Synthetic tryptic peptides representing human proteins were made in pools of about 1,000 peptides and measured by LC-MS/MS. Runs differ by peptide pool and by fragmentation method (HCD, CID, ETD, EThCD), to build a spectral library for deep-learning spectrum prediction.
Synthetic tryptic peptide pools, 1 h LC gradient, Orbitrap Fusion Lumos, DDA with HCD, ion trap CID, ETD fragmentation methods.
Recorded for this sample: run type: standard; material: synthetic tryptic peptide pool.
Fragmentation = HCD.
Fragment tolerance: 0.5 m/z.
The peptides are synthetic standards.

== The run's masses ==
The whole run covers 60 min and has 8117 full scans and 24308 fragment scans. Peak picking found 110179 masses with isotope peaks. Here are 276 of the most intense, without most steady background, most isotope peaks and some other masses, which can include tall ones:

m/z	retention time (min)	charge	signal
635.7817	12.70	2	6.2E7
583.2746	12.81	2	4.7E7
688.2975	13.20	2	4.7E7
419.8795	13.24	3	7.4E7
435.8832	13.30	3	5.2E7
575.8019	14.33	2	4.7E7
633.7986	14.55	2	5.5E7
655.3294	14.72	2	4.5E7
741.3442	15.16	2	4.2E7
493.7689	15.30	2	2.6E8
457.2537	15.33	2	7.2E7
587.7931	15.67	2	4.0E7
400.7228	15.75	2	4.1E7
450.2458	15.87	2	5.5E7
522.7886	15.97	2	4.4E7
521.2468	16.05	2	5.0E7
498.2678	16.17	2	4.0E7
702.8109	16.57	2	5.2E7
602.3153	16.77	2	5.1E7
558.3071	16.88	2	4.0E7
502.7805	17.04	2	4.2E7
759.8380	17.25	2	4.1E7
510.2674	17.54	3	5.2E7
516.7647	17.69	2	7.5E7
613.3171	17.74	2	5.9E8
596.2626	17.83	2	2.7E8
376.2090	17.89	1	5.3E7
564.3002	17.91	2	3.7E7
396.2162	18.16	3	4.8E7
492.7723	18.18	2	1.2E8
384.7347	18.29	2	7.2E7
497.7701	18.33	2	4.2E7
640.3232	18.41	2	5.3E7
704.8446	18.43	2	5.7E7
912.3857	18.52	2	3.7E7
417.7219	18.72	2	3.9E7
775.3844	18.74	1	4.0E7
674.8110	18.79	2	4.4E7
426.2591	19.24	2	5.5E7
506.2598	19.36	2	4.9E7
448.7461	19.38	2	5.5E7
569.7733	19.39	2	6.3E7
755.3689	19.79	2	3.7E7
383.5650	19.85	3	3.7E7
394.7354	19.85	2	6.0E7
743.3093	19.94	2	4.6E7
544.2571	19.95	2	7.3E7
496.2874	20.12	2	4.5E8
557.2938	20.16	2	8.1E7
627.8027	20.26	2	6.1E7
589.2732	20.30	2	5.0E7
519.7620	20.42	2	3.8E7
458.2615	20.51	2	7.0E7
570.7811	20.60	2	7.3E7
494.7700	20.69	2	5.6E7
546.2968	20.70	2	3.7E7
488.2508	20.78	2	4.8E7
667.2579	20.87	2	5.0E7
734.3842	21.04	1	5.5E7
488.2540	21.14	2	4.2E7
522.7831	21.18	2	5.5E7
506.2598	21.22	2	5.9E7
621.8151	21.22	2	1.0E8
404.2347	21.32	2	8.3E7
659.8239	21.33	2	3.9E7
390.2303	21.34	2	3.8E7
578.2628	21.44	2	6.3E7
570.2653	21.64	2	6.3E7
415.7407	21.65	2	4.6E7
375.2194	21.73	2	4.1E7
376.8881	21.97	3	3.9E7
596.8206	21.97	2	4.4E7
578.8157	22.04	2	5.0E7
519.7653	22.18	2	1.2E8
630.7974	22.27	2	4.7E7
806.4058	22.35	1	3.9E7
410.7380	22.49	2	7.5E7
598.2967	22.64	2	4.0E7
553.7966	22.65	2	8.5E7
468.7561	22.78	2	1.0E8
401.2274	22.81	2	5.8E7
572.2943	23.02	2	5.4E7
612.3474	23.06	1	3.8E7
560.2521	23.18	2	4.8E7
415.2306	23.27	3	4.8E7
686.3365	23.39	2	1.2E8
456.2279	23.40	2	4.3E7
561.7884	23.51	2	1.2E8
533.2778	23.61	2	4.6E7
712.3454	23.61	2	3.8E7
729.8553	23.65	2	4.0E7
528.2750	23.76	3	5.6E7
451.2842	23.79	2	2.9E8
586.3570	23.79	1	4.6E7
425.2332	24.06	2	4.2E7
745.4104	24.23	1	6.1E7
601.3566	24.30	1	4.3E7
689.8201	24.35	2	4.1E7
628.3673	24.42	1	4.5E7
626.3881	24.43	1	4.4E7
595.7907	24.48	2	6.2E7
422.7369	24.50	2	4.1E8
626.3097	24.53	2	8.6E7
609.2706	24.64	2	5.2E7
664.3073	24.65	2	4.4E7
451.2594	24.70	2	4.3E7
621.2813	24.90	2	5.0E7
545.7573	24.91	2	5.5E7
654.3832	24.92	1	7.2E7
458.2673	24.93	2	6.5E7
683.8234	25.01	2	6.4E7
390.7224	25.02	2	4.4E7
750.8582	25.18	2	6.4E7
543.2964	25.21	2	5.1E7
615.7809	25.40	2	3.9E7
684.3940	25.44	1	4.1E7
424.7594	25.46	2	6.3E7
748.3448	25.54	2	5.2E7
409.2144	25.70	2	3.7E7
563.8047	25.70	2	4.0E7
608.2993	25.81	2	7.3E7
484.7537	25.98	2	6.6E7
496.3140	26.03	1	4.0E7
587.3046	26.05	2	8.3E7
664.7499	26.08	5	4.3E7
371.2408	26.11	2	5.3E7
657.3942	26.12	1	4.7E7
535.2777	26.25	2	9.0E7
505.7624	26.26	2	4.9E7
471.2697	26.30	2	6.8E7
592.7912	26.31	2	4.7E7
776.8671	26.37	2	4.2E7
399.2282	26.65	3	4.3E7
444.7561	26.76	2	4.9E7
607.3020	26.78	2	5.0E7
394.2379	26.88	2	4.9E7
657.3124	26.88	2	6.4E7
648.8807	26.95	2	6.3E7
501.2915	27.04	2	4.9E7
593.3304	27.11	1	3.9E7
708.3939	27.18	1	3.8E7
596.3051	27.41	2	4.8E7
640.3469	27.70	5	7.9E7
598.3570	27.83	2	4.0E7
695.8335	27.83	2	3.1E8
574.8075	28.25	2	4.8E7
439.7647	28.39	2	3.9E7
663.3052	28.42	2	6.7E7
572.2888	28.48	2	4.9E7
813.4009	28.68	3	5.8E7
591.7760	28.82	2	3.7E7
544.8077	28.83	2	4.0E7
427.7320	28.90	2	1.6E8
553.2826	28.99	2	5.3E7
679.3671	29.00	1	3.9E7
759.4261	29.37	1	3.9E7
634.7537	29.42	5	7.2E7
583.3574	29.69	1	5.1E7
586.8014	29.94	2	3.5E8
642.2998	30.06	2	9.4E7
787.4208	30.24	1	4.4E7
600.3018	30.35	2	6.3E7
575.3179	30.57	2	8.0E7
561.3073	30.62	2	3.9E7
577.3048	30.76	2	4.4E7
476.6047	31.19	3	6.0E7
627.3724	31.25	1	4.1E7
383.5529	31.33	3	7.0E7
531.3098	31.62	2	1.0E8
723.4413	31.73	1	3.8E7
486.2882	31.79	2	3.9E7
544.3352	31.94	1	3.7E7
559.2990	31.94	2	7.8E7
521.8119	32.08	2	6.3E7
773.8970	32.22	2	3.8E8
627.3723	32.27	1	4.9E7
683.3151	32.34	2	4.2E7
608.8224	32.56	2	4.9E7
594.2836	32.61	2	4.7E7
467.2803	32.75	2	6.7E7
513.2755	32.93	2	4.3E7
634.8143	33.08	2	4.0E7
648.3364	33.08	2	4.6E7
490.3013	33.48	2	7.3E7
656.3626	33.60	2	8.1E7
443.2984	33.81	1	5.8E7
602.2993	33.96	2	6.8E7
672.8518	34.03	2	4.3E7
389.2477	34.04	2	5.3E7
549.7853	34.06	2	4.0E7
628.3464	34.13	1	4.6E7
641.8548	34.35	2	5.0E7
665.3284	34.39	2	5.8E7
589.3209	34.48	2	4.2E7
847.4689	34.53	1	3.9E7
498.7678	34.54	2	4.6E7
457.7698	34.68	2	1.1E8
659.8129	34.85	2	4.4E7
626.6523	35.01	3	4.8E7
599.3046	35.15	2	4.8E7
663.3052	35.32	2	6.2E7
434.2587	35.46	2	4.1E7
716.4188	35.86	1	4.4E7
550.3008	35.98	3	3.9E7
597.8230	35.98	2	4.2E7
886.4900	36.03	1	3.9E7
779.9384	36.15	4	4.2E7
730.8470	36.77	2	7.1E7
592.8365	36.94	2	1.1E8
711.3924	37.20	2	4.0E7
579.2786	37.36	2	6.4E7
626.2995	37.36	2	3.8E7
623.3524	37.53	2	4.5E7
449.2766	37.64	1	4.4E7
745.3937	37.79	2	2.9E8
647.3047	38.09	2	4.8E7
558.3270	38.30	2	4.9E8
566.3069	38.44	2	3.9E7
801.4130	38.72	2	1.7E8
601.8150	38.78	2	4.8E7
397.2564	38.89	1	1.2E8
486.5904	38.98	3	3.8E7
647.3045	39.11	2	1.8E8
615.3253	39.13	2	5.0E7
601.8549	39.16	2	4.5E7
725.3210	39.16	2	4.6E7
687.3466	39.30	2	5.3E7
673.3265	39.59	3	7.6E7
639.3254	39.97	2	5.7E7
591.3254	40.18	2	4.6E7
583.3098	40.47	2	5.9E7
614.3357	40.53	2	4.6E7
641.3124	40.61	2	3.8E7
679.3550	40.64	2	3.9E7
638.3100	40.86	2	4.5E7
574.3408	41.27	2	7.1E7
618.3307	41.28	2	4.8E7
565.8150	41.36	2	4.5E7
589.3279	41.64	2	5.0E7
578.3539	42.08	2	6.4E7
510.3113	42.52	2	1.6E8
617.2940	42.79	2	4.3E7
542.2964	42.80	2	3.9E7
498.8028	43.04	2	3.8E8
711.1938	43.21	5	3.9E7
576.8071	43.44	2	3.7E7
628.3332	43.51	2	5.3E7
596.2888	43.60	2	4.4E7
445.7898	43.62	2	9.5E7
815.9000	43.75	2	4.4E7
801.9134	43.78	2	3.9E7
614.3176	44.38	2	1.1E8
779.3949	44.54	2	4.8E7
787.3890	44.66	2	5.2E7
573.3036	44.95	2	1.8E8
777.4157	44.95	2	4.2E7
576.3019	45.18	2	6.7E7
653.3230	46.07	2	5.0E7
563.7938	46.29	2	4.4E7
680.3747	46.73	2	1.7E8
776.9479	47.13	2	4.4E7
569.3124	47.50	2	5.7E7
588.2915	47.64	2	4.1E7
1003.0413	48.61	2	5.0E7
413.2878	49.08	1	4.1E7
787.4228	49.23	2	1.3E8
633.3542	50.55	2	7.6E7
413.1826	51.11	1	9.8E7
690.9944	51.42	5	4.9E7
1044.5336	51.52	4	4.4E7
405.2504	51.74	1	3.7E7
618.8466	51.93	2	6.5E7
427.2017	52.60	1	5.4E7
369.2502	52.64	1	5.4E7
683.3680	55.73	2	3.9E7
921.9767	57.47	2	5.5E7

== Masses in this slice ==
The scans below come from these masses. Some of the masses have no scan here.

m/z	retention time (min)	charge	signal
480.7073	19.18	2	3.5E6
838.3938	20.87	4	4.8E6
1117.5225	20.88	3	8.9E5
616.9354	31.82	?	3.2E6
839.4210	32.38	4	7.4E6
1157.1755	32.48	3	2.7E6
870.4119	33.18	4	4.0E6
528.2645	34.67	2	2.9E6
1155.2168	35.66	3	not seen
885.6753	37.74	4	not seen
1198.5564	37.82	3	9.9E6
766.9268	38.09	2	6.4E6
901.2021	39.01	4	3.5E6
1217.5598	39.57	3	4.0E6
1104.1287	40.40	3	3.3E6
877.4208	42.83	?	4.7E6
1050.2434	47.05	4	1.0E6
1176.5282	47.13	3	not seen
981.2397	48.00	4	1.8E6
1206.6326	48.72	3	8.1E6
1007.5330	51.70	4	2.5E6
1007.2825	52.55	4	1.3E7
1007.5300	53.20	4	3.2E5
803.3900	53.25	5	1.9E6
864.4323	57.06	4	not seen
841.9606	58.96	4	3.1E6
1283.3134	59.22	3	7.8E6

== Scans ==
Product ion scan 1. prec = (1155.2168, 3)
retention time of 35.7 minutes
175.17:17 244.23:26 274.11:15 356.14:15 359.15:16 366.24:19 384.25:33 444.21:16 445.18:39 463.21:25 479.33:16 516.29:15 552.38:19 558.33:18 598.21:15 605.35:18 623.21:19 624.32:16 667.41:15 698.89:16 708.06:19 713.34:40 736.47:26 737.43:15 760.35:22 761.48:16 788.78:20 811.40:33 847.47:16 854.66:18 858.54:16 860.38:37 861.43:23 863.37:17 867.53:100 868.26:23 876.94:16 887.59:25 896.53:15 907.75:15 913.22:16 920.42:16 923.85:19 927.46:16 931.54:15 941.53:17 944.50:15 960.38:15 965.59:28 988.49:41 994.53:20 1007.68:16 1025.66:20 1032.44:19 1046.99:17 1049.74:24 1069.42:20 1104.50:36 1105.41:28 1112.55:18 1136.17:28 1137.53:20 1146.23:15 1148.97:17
Marked peaks: y5 at 479.33; y7 +PH at 713.34; y9 +SS at 887.59; y10 +T at 988.49; y17 2+ at 811.40; y18 2+ +L at 868.26; y21 2+ +PAF at 1025.66; y22 2+ +S at 1069.42; b5 at 384.25; b7 +PA at 552.38; b9 +AL at 736.47; b10 +C[Carbamidomethyl] at 896.53; b12 +SE at 1112.55; b5-H2O at 366.24; b8-H2O at 605.35; y19 2+ or b20-H2O 2+ at 941.53; b9 isotope at 737.43
Leading candidate: APGSAPAALC[Carbamidomethyl]SESQSPAFLGTSSSTLTSSPHSGTSK
Match confidence: 0.90

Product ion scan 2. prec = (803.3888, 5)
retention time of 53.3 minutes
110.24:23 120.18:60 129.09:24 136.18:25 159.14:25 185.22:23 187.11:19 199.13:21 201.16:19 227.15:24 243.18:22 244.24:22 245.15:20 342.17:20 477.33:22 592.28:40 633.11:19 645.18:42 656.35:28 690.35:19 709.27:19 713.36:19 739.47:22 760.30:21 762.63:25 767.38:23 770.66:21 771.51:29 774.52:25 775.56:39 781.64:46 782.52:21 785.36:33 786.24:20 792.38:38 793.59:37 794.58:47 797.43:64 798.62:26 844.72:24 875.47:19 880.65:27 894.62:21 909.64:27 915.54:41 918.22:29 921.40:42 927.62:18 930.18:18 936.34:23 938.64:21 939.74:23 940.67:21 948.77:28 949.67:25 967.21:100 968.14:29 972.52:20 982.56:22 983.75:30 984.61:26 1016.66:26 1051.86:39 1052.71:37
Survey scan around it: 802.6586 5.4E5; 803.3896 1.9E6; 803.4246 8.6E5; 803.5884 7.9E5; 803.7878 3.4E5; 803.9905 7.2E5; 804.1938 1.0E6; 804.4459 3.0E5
Marked peaks: y4 at 477.33; y5 +D at 592.28; y7 +SL at 792.38; y8 +E at 921.40; b6 at 656.35; b14 2+ at 771.51; b16 2+ +FE at 909.64; b17 2+ +D at 967.21; b17 3+ at 645.18; b18 2+ +V at 1016.66; b19 2+ +A at 1051.86; imm. H at 110.24; imm. F at 120.18; imm. Y at 136.18; imm. W at 159.14
Leading candidate: AHKYVGLQYHGSVTFEDVAIAFSQQEWESLDSSQR
Match confidence: 0.90

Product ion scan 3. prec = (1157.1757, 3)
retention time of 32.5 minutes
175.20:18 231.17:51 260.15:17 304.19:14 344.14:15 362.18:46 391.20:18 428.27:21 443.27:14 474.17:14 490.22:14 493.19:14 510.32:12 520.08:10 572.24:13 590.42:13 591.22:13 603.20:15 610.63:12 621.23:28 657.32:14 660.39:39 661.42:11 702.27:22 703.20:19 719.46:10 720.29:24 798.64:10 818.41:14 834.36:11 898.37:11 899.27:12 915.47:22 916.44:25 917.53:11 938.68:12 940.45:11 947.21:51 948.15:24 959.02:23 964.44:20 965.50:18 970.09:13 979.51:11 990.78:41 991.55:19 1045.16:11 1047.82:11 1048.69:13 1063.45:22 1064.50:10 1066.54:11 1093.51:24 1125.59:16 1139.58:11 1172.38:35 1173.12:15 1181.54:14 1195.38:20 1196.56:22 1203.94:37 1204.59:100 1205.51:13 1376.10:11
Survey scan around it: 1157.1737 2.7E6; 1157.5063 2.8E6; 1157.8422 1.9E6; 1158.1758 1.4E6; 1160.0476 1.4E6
Marked peaks: y1 +R at 175.20; y2 +E at 304.19; y5 +KVE at 660.39; y8 +M[Oxidation]GD at 979.51; y8 2+ at 490.22; y10 +GG at 1093.51; y16 2+ at 834.36; y18 2+ +GA at 898.37; y19 2+ +P at 947.21; y20 2+ +S at 990.78; y24 2+ at 1203.94; y27 2+ +DEV at 1376.10; b2 +TE at 231.17; b3 +M at 362.18; b4 +M at 493.19; b5 +Q at 621.23; b6 +V at 720.29; b8 +DE at 964.44; b9 +V at 1063.45; b3-H2O at 344.14; b5-H2O at 603.20; b6-H2O at 702.27; y5 isotope at 661.42; b9 isotope at 1064.50
Leading candidate: TEMMQVDEVPSQDSPGAAESSISGGM[Oxidation]GDKVEER
Match confidence: 0.99

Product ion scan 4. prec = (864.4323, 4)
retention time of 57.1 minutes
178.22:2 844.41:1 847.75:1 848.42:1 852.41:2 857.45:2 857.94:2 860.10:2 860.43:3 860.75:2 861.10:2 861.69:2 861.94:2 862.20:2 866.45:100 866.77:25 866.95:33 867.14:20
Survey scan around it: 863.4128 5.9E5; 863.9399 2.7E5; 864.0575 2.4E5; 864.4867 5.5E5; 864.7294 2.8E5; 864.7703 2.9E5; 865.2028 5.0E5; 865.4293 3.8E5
Marked peaks: -
Leading candidate: none found

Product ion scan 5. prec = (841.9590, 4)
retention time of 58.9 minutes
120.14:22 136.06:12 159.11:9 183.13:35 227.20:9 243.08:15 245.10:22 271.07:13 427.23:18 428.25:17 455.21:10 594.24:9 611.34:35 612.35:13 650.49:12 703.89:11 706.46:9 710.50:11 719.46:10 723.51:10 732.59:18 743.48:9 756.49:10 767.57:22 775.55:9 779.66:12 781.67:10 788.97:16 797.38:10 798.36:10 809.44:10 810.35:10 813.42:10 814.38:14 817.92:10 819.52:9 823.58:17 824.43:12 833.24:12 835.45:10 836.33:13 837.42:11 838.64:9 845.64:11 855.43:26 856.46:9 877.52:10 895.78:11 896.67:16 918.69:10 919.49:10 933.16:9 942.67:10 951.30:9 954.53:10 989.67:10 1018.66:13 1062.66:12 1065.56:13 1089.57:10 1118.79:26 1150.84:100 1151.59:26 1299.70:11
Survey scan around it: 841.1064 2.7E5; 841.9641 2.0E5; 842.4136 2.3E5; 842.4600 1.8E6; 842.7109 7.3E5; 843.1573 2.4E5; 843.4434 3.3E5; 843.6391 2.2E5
Marked peaks: y7 at 814.38; y13 2+ at 703.89; y14 2+ +G at 732.59; y15 2+ +I at 788.97; y16 2+ +L at 845.64; y22 2+ at 1150.84; y22 3+ at 767.57; b5 at 611.34; b7 +PM[Oxidation] at 855.43; b9 +PI at 1065.56; y7-NH3 at 797.38; b5-NH3 at 594.24; b17-H2O 2+ at 942.67; imm. Y at 136.06; b5 isotope at 612.35; b7 isotope at 856.46
Leading candidate: LQQQLPM[Oxidation]PIPGELLTLIGATGISYGM[Oxidation]GLKHR
Match confidence: 0.90

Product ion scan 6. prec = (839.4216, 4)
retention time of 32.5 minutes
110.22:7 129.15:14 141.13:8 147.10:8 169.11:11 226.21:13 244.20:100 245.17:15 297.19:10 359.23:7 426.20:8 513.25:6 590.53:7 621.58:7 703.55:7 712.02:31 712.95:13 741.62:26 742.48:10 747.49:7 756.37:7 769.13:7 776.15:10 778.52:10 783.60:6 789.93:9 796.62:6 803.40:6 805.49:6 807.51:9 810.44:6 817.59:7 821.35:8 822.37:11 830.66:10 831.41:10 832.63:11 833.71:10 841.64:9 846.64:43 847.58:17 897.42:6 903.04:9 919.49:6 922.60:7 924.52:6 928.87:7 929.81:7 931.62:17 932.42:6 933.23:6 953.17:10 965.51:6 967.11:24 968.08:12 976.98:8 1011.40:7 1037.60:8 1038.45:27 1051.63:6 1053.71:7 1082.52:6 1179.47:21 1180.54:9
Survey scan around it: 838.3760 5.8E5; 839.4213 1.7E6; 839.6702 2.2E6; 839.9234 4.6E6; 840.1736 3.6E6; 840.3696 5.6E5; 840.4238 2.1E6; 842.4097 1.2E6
Marked peaks: y1 +K at 147.10; y2 +P at 244.20; y3 +D at 359.23; y9 at 1053.71; y13 2+ at 712.02; y14 2+ +A at 747.49; y15 2+ +G at 776.15; y16 2+ +I at 832.63; b2 +PA at 169.11; b3 +Q at 297.19; b4 +E at 426.20; b5 +S at 513.25; b7 +QD at 756.37; b15 2+ at 741.62; b16 2+ +P at 789.93; b17 2+ +L at 846.64; b18 2+ +I at 903.04; b19 2+ +G at 931.62; b20 2+ +A at 967.11; y1-H2O at 129.15; y2-H2O at 226.21; b19-H2O 2+ at 922.60; a2 at 141.13; imm. H at 110.22
Leading candidate: PAQESQDVSGSRPAAPLIGAPANSEDTHLVDPK
Match confidence: 0.99

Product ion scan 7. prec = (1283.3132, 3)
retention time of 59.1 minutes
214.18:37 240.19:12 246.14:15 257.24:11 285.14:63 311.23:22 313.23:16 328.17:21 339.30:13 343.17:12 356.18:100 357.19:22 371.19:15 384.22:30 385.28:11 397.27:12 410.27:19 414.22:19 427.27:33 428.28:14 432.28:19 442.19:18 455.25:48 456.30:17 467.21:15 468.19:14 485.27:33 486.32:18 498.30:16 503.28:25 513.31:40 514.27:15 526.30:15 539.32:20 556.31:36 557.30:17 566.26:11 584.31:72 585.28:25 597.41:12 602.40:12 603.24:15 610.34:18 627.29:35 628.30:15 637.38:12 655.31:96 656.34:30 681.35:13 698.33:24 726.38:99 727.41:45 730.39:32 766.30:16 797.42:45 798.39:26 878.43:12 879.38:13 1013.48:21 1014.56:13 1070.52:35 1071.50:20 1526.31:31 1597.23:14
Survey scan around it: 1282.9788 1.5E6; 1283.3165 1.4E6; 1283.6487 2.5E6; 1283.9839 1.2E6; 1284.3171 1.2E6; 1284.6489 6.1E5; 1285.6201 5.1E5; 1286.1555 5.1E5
Marked peaks: y2 +VK at 246.14; y4 +AD at 432.28; y5 +A at 503.28; y6 +V at 602.40; y7 +Q at 730.39; y10 +PAD at 1013.48; y11 +G at 1070.52; y31 2+ at 1597.23; b3 +AAA at 214.18; b4 +A at 285.14; b5 +A at 356.18; b6 +V at 455.25; b7 +E at 584.31; b8 +A at 655.31; b9 +A at 726.38; b10 +A at 797.42; y3-H2O at 343.17; y4-H2O at 414.22; y5-H2O at 485.27; b7-H2O at 566.26; b8-H2O at 637.38; a6 at 427.27; a7 at 556.31; a5 or b8 2+ at 328.17; b5 isotope at 357.19; b6 isotope at 456.30; b8 isotope at 656.34; b9 isotope at 727.41; b10 isotope at 798.39; y10 isotope at 1014.56; y11 isotope at 1071.50
Leading candidate: AAAAAVEAAAPM[Oxidation]GALWGLVHDFVVGQQEGPADQVAADVK selected as M+1
Match confidence: 0.65
Other possibilities: AAAAAVEAAAPM[Oxidation]GALWGLVHDFVVGQ[Deamidated]QEGPADQVAADVK, 0.10; AAAAAVEAAAPM[Oxidation]GALWGLVHDFVVGQQ[Deamidated]EGPADQVAADVK, 0.10

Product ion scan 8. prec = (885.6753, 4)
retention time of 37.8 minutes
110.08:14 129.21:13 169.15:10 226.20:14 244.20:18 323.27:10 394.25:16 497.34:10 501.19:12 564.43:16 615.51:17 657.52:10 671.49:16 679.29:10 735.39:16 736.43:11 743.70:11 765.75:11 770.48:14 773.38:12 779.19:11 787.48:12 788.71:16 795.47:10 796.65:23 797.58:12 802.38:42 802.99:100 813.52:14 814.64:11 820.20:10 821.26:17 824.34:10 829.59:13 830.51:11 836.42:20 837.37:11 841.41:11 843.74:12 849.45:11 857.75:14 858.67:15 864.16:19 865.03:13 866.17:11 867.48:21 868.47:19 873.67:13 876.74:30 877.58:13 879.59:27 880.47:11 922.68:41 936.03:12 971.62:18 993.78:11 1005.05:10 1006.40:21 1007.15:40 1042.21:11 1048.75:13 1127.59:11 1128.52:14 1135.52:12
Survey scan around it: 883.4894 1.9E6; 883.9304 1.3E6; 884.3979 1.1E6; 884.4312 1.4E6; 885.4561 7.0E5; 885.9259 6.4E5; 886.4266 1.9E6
Marked peaks: y5 at 501.19; y7 +PH at 735.39; y8 +T at 836.42; y11 +PGH at 1127.59; y11 2+ at 564.43; y18 2+ at 922.68; y18 3+ at 615.51; y20 2+ +PA at 1006.40; y21 2+ +A at 1042.21; y25 3+ at 802.38; b11 at 1135.52; y2-H2O at 244.20; imm. H at 110.08
Leading candidate: YEWDAGDVGAAPPGAAPAPGIFSSQPGHTPHPAASR
Match confidence: 0.90

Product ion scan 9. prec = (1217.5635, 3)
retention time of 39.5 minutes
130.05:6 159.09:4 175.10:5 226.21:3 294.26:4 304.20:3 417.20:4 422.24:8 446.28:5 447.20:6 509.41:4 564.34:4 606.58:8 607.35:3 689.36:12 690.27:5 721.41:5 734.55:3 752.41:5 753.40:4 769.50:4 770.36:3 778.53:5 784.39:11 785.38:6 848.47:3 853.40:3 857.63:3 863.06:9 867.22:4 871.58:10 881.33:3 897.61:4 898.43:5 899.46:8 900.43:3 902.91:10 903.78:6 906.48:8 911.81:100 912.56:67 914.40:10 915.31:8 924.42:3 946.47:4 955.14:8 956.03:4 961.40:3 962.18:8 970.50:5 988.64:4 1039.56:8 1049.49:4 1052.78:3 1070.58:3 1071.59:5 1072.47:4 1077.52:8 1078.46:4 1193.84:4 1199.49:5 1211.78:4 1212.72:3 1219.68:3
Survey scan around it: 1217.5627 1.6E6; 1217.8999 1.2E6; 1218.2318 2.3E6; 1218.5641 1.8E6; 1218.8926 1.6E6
Marked peaks: y1 +R at 175.10; y2 +E at 304.20; y4 +FL at 564.34; y6 +GY at 784.39; y7 +N[Deamidated] at 899.46; y8 +A at 970.50; y9 +T at 1071.59; y16 2+ at 911.81; b6 at 689.36; b8 +PQ at 914.40; b9 +Y at 1077.52; b12 2+ +SYN at 721.41; b14 2+ +NW at 871.58; y16-H2O 2+ at 902.91; a2 at 226.21; a9 at 1049.49; imm. W at 159.09; b6 isotope at 690.27; y6 isotope at 785.38; y7 isotope at 900.43; y9 isotope at 1072.47; b9 isotope at 1078.46
Leading candidate: RPYTGNPQYSYNNWSPPVQSNETAN[Deamidated]GYFLER
Match confidence: 0.40
Other possibilities: RPYTGNPQYSYNNWSPPVQSNETANGYFLER selected as M+1, 0.15; RPYTGNPQYSYNNWSPPVQSN[Deamidated]ETANGYFLER, 0.10; RPYTGNPQYSYNN[Deamidated]WSPPVQSNETANGYFLER, 0.10

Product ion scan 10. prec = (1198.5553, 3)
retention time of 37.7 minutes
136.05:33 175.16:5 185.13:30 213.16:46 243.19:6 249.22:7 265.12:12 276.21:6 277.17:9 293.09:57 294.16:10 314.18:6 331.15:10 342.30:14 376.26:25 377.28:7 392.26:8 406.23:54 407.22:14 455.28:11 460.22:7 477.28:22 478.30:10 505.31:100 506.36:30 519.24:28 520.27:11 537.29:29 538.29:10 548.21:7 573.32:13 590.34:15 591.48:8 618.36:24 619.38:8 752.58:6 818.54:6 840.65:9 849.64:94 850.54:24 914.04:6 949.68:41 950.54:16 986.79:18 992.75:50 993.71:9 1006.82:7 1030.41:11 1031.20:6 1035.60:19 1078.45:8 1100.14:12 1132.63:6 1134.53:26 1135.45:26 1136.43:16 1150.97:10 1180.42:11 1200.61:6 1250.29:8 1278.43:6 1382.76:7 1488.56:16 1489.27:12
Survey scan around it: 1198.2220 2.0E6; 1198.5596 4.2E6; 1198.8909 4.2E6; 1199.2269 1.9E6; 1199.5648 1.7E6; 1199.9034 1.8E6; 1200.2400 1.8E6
Marked peaks: y1 +R at 175.16; y2 +T at 276.21; y4 +FN at 537.29; y14 2+ at 752.58; y16 2+ +PP at 849.64; y17 2+ +E at 914.04; y18 2+ +A at 949.68; y19 2+ +D at 1006.82; y20 2+ +G at 1035.60; y21 2+ +E at 1100.14; y22 2+ +T at 1150.97; y24 2+ +AQ at 1250.29; y28 2+ at 1488.56; y28 3+ at 992.75; y29 3+ +I at 1030.41; b2 +VL at 213.16; b3 +Y at 376.26; b4 +E at 505.31; b5 +I at 618.36; y4-H2O at 519.24; y16-H2O 2+ at 840.65; a2 at 185.13; a4 at 477.28; a5 at 590.34; imm. Y at 136.05; b3 isotope at 377.28; b4 isotope at 506.36; y4 isotope at 538.29; b5 isotope at 619.38
Leading candidate: VLYEIPDTYAQTEGDAEPPRPDAGGPNSDFNTR selected as M+1
Match confidence: 0.55
Other possibilities: VLYEIPDTYAQ[Deamidated]TEGDAEPPRPDAGGPNSDFNTR, 0.25
A deamidated peptide is hard to tell from a heavier isotope of the unmodified one.

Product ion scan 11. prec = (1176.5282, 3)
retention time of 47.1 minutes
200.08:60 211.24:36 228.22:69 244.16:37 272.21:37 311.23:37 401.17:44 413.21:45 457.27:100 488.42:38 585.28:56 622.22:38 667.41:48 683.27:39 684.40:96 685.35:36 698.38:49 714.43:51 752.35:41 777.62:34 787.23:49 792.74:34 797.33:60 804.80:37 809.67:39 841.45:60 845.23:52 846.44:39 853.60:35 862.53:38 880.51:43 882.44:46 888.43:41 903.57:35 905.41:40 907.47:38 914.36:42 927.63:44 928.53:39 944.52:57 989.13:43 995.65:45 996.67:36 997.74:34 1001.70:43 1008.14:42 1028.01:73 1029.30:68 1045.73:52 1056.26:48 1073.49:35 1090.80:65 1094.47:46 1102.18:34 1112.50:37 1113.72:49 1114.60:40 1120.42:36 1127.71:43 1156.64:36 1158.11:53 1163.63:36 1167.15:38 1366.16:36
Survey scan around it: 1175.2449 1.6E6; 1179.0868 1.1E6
Marked peaks: -
Leading candidate: unassigned

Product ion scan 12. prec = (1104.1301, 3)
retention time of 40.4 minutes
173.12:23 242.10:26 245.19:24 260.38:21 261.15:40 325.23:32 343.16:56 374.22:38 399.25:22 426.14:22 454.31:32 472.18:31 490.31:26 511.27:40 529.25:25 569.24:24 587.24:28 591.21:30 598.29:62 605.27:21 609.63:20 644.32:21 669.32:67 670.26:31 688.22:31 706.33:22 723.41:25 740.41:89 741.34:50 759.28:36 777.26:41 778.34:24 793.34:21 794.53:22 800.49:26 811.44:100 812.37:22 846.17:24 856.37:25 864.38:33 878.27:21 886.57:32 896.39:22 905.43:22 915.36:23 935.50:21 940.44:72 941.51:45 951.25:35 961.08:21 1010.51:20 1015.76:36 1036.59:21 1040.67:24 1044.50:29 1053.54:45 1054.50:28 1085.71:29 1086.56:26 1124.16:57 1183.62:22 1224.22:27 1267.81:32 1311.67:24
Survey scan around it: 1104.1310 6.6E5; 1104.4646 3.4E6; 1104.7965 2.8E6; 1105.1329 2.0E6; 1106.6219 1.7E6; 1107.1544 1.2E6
Marked peaks: y2 +NK at 261.15; y3 +L at 374.22; y4 +H at 511.27; y5 +S at 598.29; y6 +A at 669.32; y7 +A at 740.41; y8 +A at 811.44; y9 +E at 940.44; y10 +L at 1053.54; y12 +EE at 1311.67; y16 2+ at 886.57; y16 3+ at 591.21; y18 2+ +EE at 1015.76; y20 2+ +C[Carbamidomethyl]G at 1124.16; y22 2+ +SL at 1224.22; y23 2+ +S at 1267.81; b2 +DG at 173.12; b6 at 605.27; b7 +T at 706.33; b8 +A at 777.26; b9 +S at 864.38; b17 2+ at 878.27; y7-NH3 at 723.41; y8-H2O at 793.34; b3-H2O at 242.10; b5-H2O at 472.18; b6-H2O at 587.24; b7-H2O at 688.22; b8-H2O at 759.28; b10 or y17 2+ at 951.25; y6 isotope at 670.26; y7 isotope at 741.34; b8 isotope at 778.34; y8 isotope at 812.37; y9 isotope at 941.51; y10 isotope at 1054.50
Leading candidate: DGSTEDTASSLC[Carbamidomethyl]GEEDTEDEELEAAASHLNK
Match confidence: 0.99

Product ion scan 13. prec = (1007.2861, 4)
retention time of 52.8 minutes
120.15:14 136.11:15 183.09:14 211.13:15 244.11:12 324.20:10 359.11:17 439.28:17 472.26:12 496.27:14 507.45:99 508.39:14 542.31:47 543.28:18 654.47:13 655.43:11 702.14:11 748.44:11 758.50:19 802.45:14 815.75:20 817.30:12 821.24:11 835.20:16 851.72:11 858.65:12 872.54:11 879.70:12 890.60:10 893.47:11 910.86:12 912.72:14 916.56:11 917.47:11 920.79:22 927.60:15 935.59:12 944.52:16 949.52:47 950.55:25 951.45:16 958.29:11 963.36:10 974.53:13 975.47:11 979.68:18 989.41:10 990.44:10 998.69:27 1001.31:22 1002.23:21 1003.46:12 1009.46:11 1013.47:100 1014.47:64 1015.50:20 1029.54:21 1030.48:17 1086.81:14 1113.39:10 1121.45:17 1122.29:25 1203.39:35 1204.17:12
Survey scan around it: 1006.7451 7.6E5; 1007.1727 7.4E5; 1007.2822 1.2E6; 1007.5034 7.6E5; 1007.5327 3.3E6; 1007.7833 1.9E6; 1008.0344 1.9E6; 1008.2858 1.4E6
Marked peaks: y5 at 542.31; y7 +M[Oxidation]I at 802.45; y8 +N at 916.56; y9 +P at 1013.47; y9 2+ at 507.45; b7 at 858.65; b12 2+ at 702.14; b13 2+ +I at 758.50; b14 2+ +N at 815.75; b16 2+ +EE at 944.52; b17 2+ +L at 1001.31; b20 2+ +GIA at 1121.45; b21 2+ +Y at 1203.39; b8-H2O at 927.60; b18 2+ or b9-NH3 at 1029.54; imm. Y at 136.11; y5 isotope at 543.28; y9 isotope at 1014.47
Leading candidate: KPLRYEASTNELINEELGIAYPIIDGIPNM[Oxidation]IPQAAR
Match confidence: 0.90

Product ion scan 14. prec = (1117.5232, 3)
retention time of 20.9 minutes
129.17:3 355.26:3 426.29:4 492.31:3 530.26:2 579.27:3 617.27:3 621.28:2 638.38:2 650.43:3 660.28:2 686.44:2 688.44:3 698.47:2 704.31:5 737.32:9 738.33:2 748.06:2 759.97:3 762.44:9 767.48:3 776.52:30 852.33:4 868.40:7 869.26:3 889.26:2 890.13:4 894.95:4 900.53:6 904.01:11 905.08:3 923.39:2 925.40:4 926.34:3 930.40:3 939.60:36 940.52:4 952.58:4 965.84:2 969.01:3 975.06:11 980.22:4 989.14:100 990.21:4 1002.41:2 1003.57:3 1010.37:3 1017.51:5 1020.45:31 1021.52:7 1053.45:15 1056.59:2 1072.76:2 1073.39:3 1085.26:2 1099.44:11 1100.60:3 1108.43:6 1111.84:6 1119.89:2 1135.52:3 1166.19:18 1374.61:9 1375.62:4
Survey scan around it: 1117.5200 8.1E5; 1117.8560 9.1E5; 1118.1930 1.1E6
Marked peaks: y5 at 492.31; y6 +S at 579.27; y7 +A at 650.43; y8 +S at 737.32; y9 +D at 852.33; y10 +A at 923.39; y11 +P at 1020.45; y12 +D at 1135.52; y15 +PAA at 1374.61; y20 2+ at 900.53; y21 2+ +H at 969.01; y22 2+ +P at 1017.51; b6 at 530.26; b7 +S at 617.27; b8 +S at 704.31; b12 at 1056.59; b17 2+ at 776.52; b19 2+ +PS at 868.40; b20 2+ +A at 904.01; b21 2+ +A at 939.60; b22 2+ +V at 989.14; b25 2+ +PAA at 1108.43; b26 2+ +D at 1166.19; y11-H2O at 1002.41; b4-NH3 at 355.26; b25-H2O 2+ at 1099.44; y8 isotope at 738.33; y11 isotope at 1021.52; y15 isotope at 1375.62
Leading candidate: RAGSSASSPPSASSSPHPSAAVPAADPADSASGSSNK
Match confidence: 0.99

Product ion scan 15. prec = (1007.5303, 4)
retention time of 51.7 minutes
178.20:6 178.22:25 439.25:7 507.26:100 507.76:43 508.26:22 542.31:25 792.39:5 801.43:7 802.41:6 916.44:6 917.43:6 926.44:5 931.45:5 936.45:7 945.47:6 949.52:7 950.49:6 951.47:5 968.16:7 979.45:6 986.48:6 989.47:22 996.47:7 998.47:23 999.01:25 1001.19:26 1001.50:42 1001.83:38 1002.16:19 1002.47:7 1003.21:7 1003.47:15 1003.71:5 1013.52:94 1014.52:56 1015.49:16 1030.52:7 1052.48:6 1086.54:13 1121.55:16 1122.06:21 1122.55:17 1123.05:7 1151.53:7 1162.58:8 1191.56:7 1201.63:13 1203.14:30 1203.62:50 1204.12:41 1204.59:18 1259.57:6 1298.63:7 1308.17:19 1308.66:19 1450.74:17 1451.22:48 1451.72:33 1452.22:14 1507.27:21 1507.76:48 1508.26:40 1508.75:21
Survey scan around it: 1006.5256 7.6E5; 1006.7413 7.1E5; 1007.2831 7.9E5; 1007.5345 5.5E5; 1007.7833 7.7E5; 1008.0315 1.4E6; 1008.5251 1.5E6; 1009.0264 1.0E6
Marked peaks: y5 at 542.31; y8 +NM[Oxidation]I at 916.44; y9 +P at 1013.52; y9 2+ at 507.26; y12 +DGI at 1298.63; b8 at 945.47; b17 2+ at 1001.50; b19 2+ +GI at 1086.54; b20 2+ +A at 1122.06; b21 2+ +Y at 1203.62; b23 2+ +PI at 1308.66; b26 2+ +IDG at 1451.22; b27 2+ +I at 1507.76; b31 3+ at 1162.58; y9-NH3 at 996.47; a8 at 917.43; precursor-H2O 4+ at 1003.47; y9 isotope at 1014.52
Leading candidate: KPLRYEASTNELIN[Deamidated]EELGIAYPIIDGIPNM[Oxidation]IPQAAR
Match confidence: 0.40
Other possibilities: KPLRYEASTN[Deamidated]ELINEELGIAYPIIDGIPNM[Oxidation]IPQAAR, 0.35
These differ only in where the modification sits.

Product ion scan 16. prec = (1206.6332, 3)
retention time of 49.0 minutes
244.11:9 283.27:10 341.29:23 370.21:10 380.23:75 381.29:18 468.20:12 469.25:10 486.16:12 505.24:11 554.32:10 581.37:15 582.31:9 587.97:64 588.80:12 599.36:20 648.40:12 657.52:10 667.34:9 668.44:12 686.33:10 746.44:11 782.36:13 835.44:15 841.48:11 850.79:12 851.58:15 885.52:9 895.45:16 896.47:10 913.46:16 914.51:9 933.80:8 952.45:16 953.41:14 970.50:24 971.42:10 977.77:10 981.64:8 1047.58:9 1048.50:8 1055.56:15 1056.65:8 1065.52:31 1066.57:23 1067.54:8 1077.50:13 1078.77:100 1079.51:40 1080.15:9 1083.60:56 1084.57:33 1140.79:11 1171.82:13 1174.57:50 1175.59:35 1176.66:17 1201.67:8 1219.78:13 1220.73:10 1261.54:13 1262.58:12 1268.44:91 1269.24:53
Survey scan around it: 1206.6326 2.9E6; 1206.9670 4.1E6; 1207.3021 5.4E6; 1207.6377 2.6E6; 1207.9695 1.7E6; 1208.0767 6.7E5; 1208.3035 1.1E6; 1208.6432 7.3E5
Marked peaks: -
Leading candidate: none found

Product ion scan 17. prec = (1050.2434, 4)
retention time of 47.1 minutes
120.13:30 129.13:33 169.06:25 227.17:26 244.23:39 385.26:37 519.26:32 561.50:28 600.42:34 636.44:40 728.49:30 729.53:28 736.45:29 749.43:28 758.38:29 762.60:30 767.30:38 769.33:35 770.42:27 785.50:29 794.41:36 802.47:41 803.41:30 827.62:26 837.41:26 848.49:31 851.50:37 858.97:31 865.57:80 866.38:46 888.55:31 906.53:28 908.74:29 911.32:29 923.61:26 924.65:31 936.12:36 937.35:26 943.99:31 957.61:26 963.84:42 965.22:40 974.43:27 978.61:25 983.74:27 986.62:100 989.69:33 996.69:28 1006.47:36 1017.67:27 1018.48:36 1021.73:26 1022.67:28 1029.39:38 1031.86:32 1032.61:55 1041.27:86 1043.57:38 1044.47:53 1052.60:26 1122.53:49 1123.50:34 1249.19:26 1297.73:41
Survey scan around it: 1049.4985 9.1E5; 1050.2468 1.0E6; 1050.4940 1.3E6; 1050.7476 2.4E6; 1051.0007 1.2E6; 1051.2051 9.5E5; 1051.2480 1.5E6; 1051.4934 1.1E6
Marked peaks: y2 +PK at 244.23; y5 +FGA at 519.26; y7 +DD at 749.43; y10 +PFE at 1122.53; y23 2+ at 1249.19; y24 2+ +P at 1297.73; y24 3+ at 865.57; b9 at 906.53; b10 +H at 1043.57; b14 2+ at 767.30; b16 2+ +AP at 851.50; y1-H2O at 129.13; y2-NH3 at 227.17; imm. F at 120.13; y10 isotope at 1123.50
Leading candidate: SNTQGPAYSHLTEFAPPPTPM[Oxidation]VDHLVASNPFEDDFGAPK
Match confidence: 0.90

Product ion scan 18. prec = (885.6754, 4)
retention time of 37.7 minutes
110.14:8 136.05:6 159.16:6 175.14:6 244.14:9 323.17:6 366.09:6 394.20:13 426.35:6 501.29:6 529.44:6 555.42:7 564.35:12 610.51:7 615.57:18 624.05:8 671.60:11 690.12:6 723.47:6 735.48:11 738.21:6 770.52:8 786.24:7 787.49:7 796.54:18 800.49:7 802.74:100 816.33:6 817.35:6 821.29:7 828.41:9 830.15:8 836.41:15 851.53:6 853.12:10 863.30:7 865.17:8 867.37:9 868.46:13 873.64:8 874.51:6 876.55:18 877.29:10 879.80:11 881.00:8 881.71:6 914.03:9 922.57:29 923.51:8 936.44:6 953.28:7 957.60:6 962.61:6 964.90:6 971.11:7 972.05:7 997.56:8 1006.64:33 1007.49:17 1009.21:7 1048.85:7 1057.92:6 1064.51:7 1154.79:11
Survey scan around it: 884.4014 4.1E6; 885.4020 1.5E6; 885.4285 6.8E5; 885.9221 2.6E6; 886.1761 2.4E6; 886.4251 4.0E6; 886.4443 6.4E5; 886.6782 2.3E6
Same precursor as scan 8 and at about the same time. The peaks in common include that scan's y5, y7, y8, y11 2+, y18 2+, y18 3+, y20 2+ and y25 3+.
Marked peaks: y1 +R at 175.14; y5 at 501.29; y7 +PH at 735.48; y8 +T at 836.41; y11 2+ +PGH at 564.35; y18 2+ at 922.57; y18 3+ at 615.57; y20 2+ +PA at 1006.64; y20 3+ at 671.60; y24 2+ at 1154.79; y25 3+ +P at 802.74; b8 at 936.44; b10 +GA at 1064.51; y2-H2O at 244.14; y20-H2O 2+ at 997.56; imm. H at 110.14; imm. W at 159.16
Leading candidate: YEWDAGDVGAAPPGAAPAPGIFSSQPGHTPHPAASR
Match confidence: 0.90

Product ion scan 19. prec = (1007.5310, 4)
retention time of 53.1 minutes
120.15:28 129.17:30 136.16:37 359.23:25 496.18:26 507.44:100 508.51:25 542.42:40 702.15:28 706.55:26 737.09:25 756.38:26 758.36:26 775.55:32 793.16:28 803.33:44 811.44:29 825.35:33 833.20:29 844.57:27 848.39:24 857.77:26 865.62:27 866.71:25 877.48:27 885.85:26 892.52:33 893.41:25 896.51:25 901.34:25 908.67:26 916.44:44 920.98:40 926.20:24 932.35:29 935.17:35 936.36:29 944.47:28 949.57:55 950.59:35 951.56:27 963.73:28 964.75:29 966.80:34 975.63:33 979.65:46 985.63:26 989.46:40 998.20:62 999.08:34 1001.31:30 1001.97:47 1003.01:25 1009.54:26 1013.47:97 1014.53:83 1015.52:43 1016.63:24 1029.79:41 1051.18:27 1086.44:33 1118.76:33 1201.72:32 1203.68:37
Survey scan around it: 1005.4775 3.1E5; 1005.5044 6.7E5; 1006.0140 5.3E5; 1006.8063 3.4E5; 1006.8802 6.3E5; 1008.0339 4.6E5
Marked peaks: y5 at 542.42; y8 +NM[Oxidation]I at 916.44; y9 +P at 1013.47; y9 2+ at 507.44; y13 2+ at 706.55; y15 2+ +PI at 811.44; b12 2+ at 702.15; b13 2+ +I at 758.36; b18 2+ at 1029.79; b19 2+ +I at 1086.44; b21 2+ +AY at 1203.68; imm. Y at 136.16
Leading candidate: KPLRYEASTNELIN[Deamidated]EELGIAYPIIDGIPNM[Oxidation]IPQAAR
Match confidence: 0.35
Other possibilities: KPLRYEASTNELINEELGIAYPIIDGIPNM[Oxidation]IPQAAR selected as M+1, 0.15; KPLRYEASTN[Deamidated]ELINEELGIAYPIIDGIPNM[Oxidation]IPQAAR, 0.10

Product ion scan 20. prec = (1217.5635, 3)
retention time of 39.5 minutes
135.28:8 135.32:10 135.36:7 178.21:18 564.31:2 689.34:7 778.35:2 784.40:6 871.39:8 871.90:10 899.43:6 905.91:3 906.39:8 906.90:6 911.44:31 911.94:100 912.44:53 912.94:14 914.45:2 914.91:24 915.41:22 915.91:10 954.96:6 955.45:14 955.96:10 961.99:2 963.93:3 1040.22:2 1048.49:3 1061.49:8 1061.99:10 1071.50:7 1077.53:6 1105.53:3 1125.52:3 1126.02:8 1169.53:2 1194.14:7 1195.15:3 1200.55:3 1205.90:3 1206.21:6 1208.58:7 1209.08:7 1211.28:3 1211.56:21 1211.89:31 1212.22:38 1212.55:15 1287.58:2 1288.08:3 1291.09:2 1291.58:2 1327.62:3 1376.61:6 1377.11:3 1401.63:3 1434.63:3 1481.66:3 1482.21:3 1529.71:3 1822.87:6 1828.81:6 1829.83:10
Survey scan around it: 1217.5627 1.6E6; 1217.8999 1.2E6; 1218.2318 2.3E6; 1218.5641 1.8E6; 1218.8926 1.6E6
Marked peaks: y4 at 564.31; y6 +GY at 784.40; y7 +N[Deamidated] at 899.43; y9 +TA at 1071.50; y10 +E at 1200.55; y12 +SN at 1401.63; y13 +Q at 1529.71; y16 +PPV at 1822.87; y16 2+ at 911.94; y17 2+ +S at 955.45; y18 2+ +W at 1048.49; y19 2+ +N at 1105.53; y22 2+ +SYN at 1287.58; y25 2+ +PQY at 1481.66; b6 at 689.34; b8 +PQ at 914.45; b9 +Y at 1077.53; b11 +SY at 1327.62; b13 2+ +NN at 778.35; b14 2+ +W at 871.39; b15 +S at 1828.81; b15 2+ at 914.91; b18 2+ +PPV at 1061.99; b19 2+ +Q at 1125.52; b24 2+ at 1376.61; b15-H2O 2+ at 905.91; precursor-H2O 3+ at 1211.89
Leading candidate: RPYTGNPQYSYNNWSPPVQSNETAN[Deamidated]GYFLER
Match confidence: 0.98

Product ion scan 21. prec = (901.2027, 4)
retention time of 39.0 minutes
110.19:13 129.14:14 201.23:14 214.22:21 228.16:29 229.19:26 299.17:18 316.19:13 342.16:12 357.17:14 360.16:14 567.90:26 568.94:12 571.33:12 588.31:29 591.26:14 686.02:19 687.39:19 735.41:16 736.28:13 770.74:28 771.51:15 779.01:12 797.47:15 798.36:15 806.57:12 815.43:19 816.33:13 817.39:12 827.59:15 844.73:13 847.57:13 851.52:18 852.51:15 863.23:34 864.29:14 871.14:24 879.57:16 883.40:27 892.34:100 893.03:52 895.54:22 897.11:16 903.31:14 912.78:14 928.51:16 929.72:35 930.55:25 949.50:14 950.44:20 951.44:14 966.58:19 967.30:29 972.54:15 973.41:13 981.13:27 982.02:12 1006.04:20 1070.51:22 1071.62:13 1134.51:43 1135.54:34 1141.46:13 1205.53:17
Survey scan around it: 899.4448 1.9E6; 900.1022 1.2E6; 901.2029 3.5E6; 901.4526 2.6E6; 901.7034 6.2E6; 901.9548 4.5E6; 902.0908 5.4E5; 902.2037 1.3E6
Marked peaks: y7 at 851.52; y10 +PGE at 1134.51; y10 2+ at 567.90; y11 +A at 1205.53; y16 2+ at 863.23; y17 2+ +V at 912.78; y18 2+ +H at 981.13; y25 3+ at 892.34; y26 3+ +L at 929.72; b3 +LDS at 316.19; b7 at 588.31; b8 +V at 687.39; b9 +Q at 815.43; b10 +L at 928.51; y1-H2O at 129.14; b9-H2O at 797.47; b9-NH3 at 798.36; a2 at 201.23; imm. H at 110.19; b9 isotope at 816.33; y10 isotope at 1135.54
Leading candidate: LDSSGGAVQLPDTSISIHVPEGHVAPGETQQISM[Oxidation]K
Match confidence: 0.90

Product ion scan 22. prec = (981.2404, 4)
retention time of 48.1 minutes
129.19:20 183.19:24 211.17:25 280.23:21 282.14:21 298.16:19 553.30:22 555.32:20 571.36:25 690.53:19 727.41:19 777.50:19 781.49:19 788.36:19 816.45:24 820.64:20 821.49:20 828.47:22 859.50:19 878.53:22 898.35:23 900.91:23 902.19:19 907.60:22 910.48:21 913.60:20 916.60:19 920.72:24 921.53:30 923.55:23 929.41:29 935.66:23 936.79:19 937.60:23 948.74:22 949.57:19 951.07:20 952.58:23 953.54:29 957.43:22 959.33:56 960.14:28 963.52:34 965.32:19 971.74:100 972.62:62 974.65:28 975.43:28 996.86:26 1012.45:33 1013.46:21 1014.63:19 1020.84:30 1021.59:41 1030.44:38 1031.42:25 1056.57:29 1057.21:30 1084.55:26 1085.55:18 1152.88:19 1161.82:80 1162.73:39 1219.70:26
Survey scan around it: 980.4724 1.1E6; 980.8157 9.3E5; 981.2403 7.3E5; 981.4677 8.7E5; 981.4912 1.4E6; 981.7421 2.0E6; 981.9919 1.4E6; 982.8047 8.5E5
Marked peaks: y6 at 727.41; y9 +PFI at 1084.55; y12 2+ +SAH at 690.53; y14 2+ +SS at 777.50; y18 2+ at 971.74; y19 2+ +V at 1020.84; y20 2+ +A at 1056.57; y22 2+ +PL at 1161.82; b8 at 816.45; b9 +L at 929.41; b10 +T at 1030.44; a8 at 788.36; b10 isotope at 1031.42; y9 isotope at 1085.55
Leading candidate: APDEQGSMLTPLSASDPLAVTSLSSSSAHPFISNLHTR
Match confidence: 0.90

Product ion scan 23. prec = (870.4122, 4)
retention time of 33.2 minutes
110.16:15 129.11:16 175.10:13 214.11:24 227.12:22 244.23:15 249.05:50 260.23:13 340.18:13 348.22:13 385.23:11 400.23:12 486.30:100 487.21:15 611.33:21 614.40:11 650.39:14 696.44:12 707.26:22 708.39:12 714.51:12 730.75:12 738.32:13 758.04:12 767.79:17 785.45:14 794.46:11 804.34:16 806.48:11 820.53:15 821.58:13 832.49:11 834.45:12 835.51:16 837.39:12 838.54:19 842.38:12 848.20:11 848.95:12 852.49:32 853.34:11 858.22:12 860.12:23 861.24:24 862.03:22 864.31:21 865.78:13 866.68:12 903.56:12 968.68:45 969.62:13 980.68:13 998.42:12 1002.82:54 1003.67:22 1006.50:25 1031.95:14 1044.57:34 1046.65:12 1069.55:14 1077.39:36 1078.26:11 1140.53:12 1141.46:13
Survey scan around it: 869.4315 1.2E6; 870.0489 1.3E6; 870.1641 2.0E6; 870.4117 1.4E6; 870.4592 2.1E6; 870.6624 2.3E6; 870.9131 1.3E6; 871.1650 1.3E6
Marked peaks: y1 +R at 175.10; y3 +PQ at 400.23; y4 2+ +S at 244.23; y5 +Y at 650.39; y6 +G at 707.26; y7 +Q at 835.51; y8 +Y at 998.42; y9 +A at 1069.55; y10 +A at 1140.53; y16 2+ at 860.12; y17 2+ +S at 903.56; y19 2+ +PT at 1002.82; y27 3+ at 968.68; y29 3+ +NI at 1044.57; y30 3+ +V at 1077.39; b2 +TM[Oxidation] at 249.05; b3 +V at 348.22; b9 at 1006.50; precursor-H2O 4+ at 865.78; imm. H at 110.16; y6 isotope at 708.39
Leading candidate: TM[Oxidation]VNISDQTMHSIPTSPSHGSIAAYQGYSPQR selected as M+1
Match confidence: 0.85
Other possibilities: TM[Oxidation]VN[Deamidated]ISDQTMHSIPTSPSHGSIAAYQGYSPQR, 0.10
A deamidated peptide is hard to tell from a heavier isotope of the unmodified one.

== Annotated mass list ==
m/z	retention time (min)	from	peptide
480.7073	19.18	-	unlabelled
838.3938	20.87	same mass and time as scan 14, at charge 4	RAGSSASSPPSASSSPHPSAAVPAADPADSASGSSNK
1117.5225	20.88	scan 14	RAGSSASSPPSASSSPHPSAAVPAADPADSASGSSNK
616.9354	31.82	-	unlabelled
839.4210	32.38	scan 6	PAQESQDVSGSRPAAPLIGAPANSEDTHLVDPK
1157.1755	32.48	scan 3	TEMMQVDEVPSQDSPGAAESSISGGM[Oxidation]GDKVEER
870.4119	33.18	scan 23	TM[Oxidation]VNISDQTMHSIPTSPSHGSIAAYQGYSPQR selected as M+1
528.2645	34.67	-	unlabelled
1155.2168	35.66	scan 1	APGSAPAALC[Carbamidomethyl]SESQSPAFLGTSSSTLTSSPHSGTSK
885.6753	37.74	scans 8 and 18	YEWDAGDVGAAPPGAAPAPGIFSSQPGHTPHPAASR
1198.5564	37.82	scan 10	VLYEIPDTYAQTEGDAEPPRPDAGGPNSDFNTR selected as M+1 (uncertain)
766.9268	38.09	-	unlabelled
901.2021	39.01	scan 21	LDSSGGAVQLPDTSISIHVPEGHVAPGETQQISM[Oxidation]K
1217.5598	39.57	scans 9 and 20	RPYTGNPQYSYNNWSPPVQSNETAN[Deamidated]GYFLER
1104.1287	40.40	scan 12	DGSTEDTASSLC[Carbamidomethyl]GEEDTEDEELEAAASHLNK
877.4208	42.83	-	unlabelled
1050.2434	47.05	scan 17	SNTQGPAYSHLTEFAPPPTPM[Oxidation]VDHLVASNPFEDDFGAPK
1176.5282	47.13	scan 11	unlabelled
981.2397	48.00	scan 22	APDEQGSMLTPLSASDPLAVTSLSSSSAHPFISNLHTR
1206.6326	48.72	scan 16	unlabelled
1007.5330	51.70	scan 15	KPLRYEASTNELIN[Deamidated]EELGIAYPIIDGIPNM[Oxidation]IPQAAR (only a guess)
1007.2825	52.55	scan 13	KPLRYEASTNELINEELGIAYPIIDGIPNM[Oxidation]IPQAAR
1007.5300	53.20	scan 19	KPLRYEASTNELIN[Deamidated]EELGIAYPIIDGIPNM[Oxidation]IPQAAR (only a guess)
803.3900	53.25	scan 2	AHKYVGLQYHGSVTFEDVAIAFSQQEWESLDSSQR
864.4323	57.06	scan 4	unlabelled
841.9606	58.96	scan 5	LQQQLPM[Oxidation]PIPGELLTLIGATGISYGM[Oxidation]GLKHR
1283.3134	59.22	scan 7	AAAAAVEAAAPM[Oxidation]GALWGLVHDFVVGQQEGPADQVAADVK selected as M+1 (modification uncertain)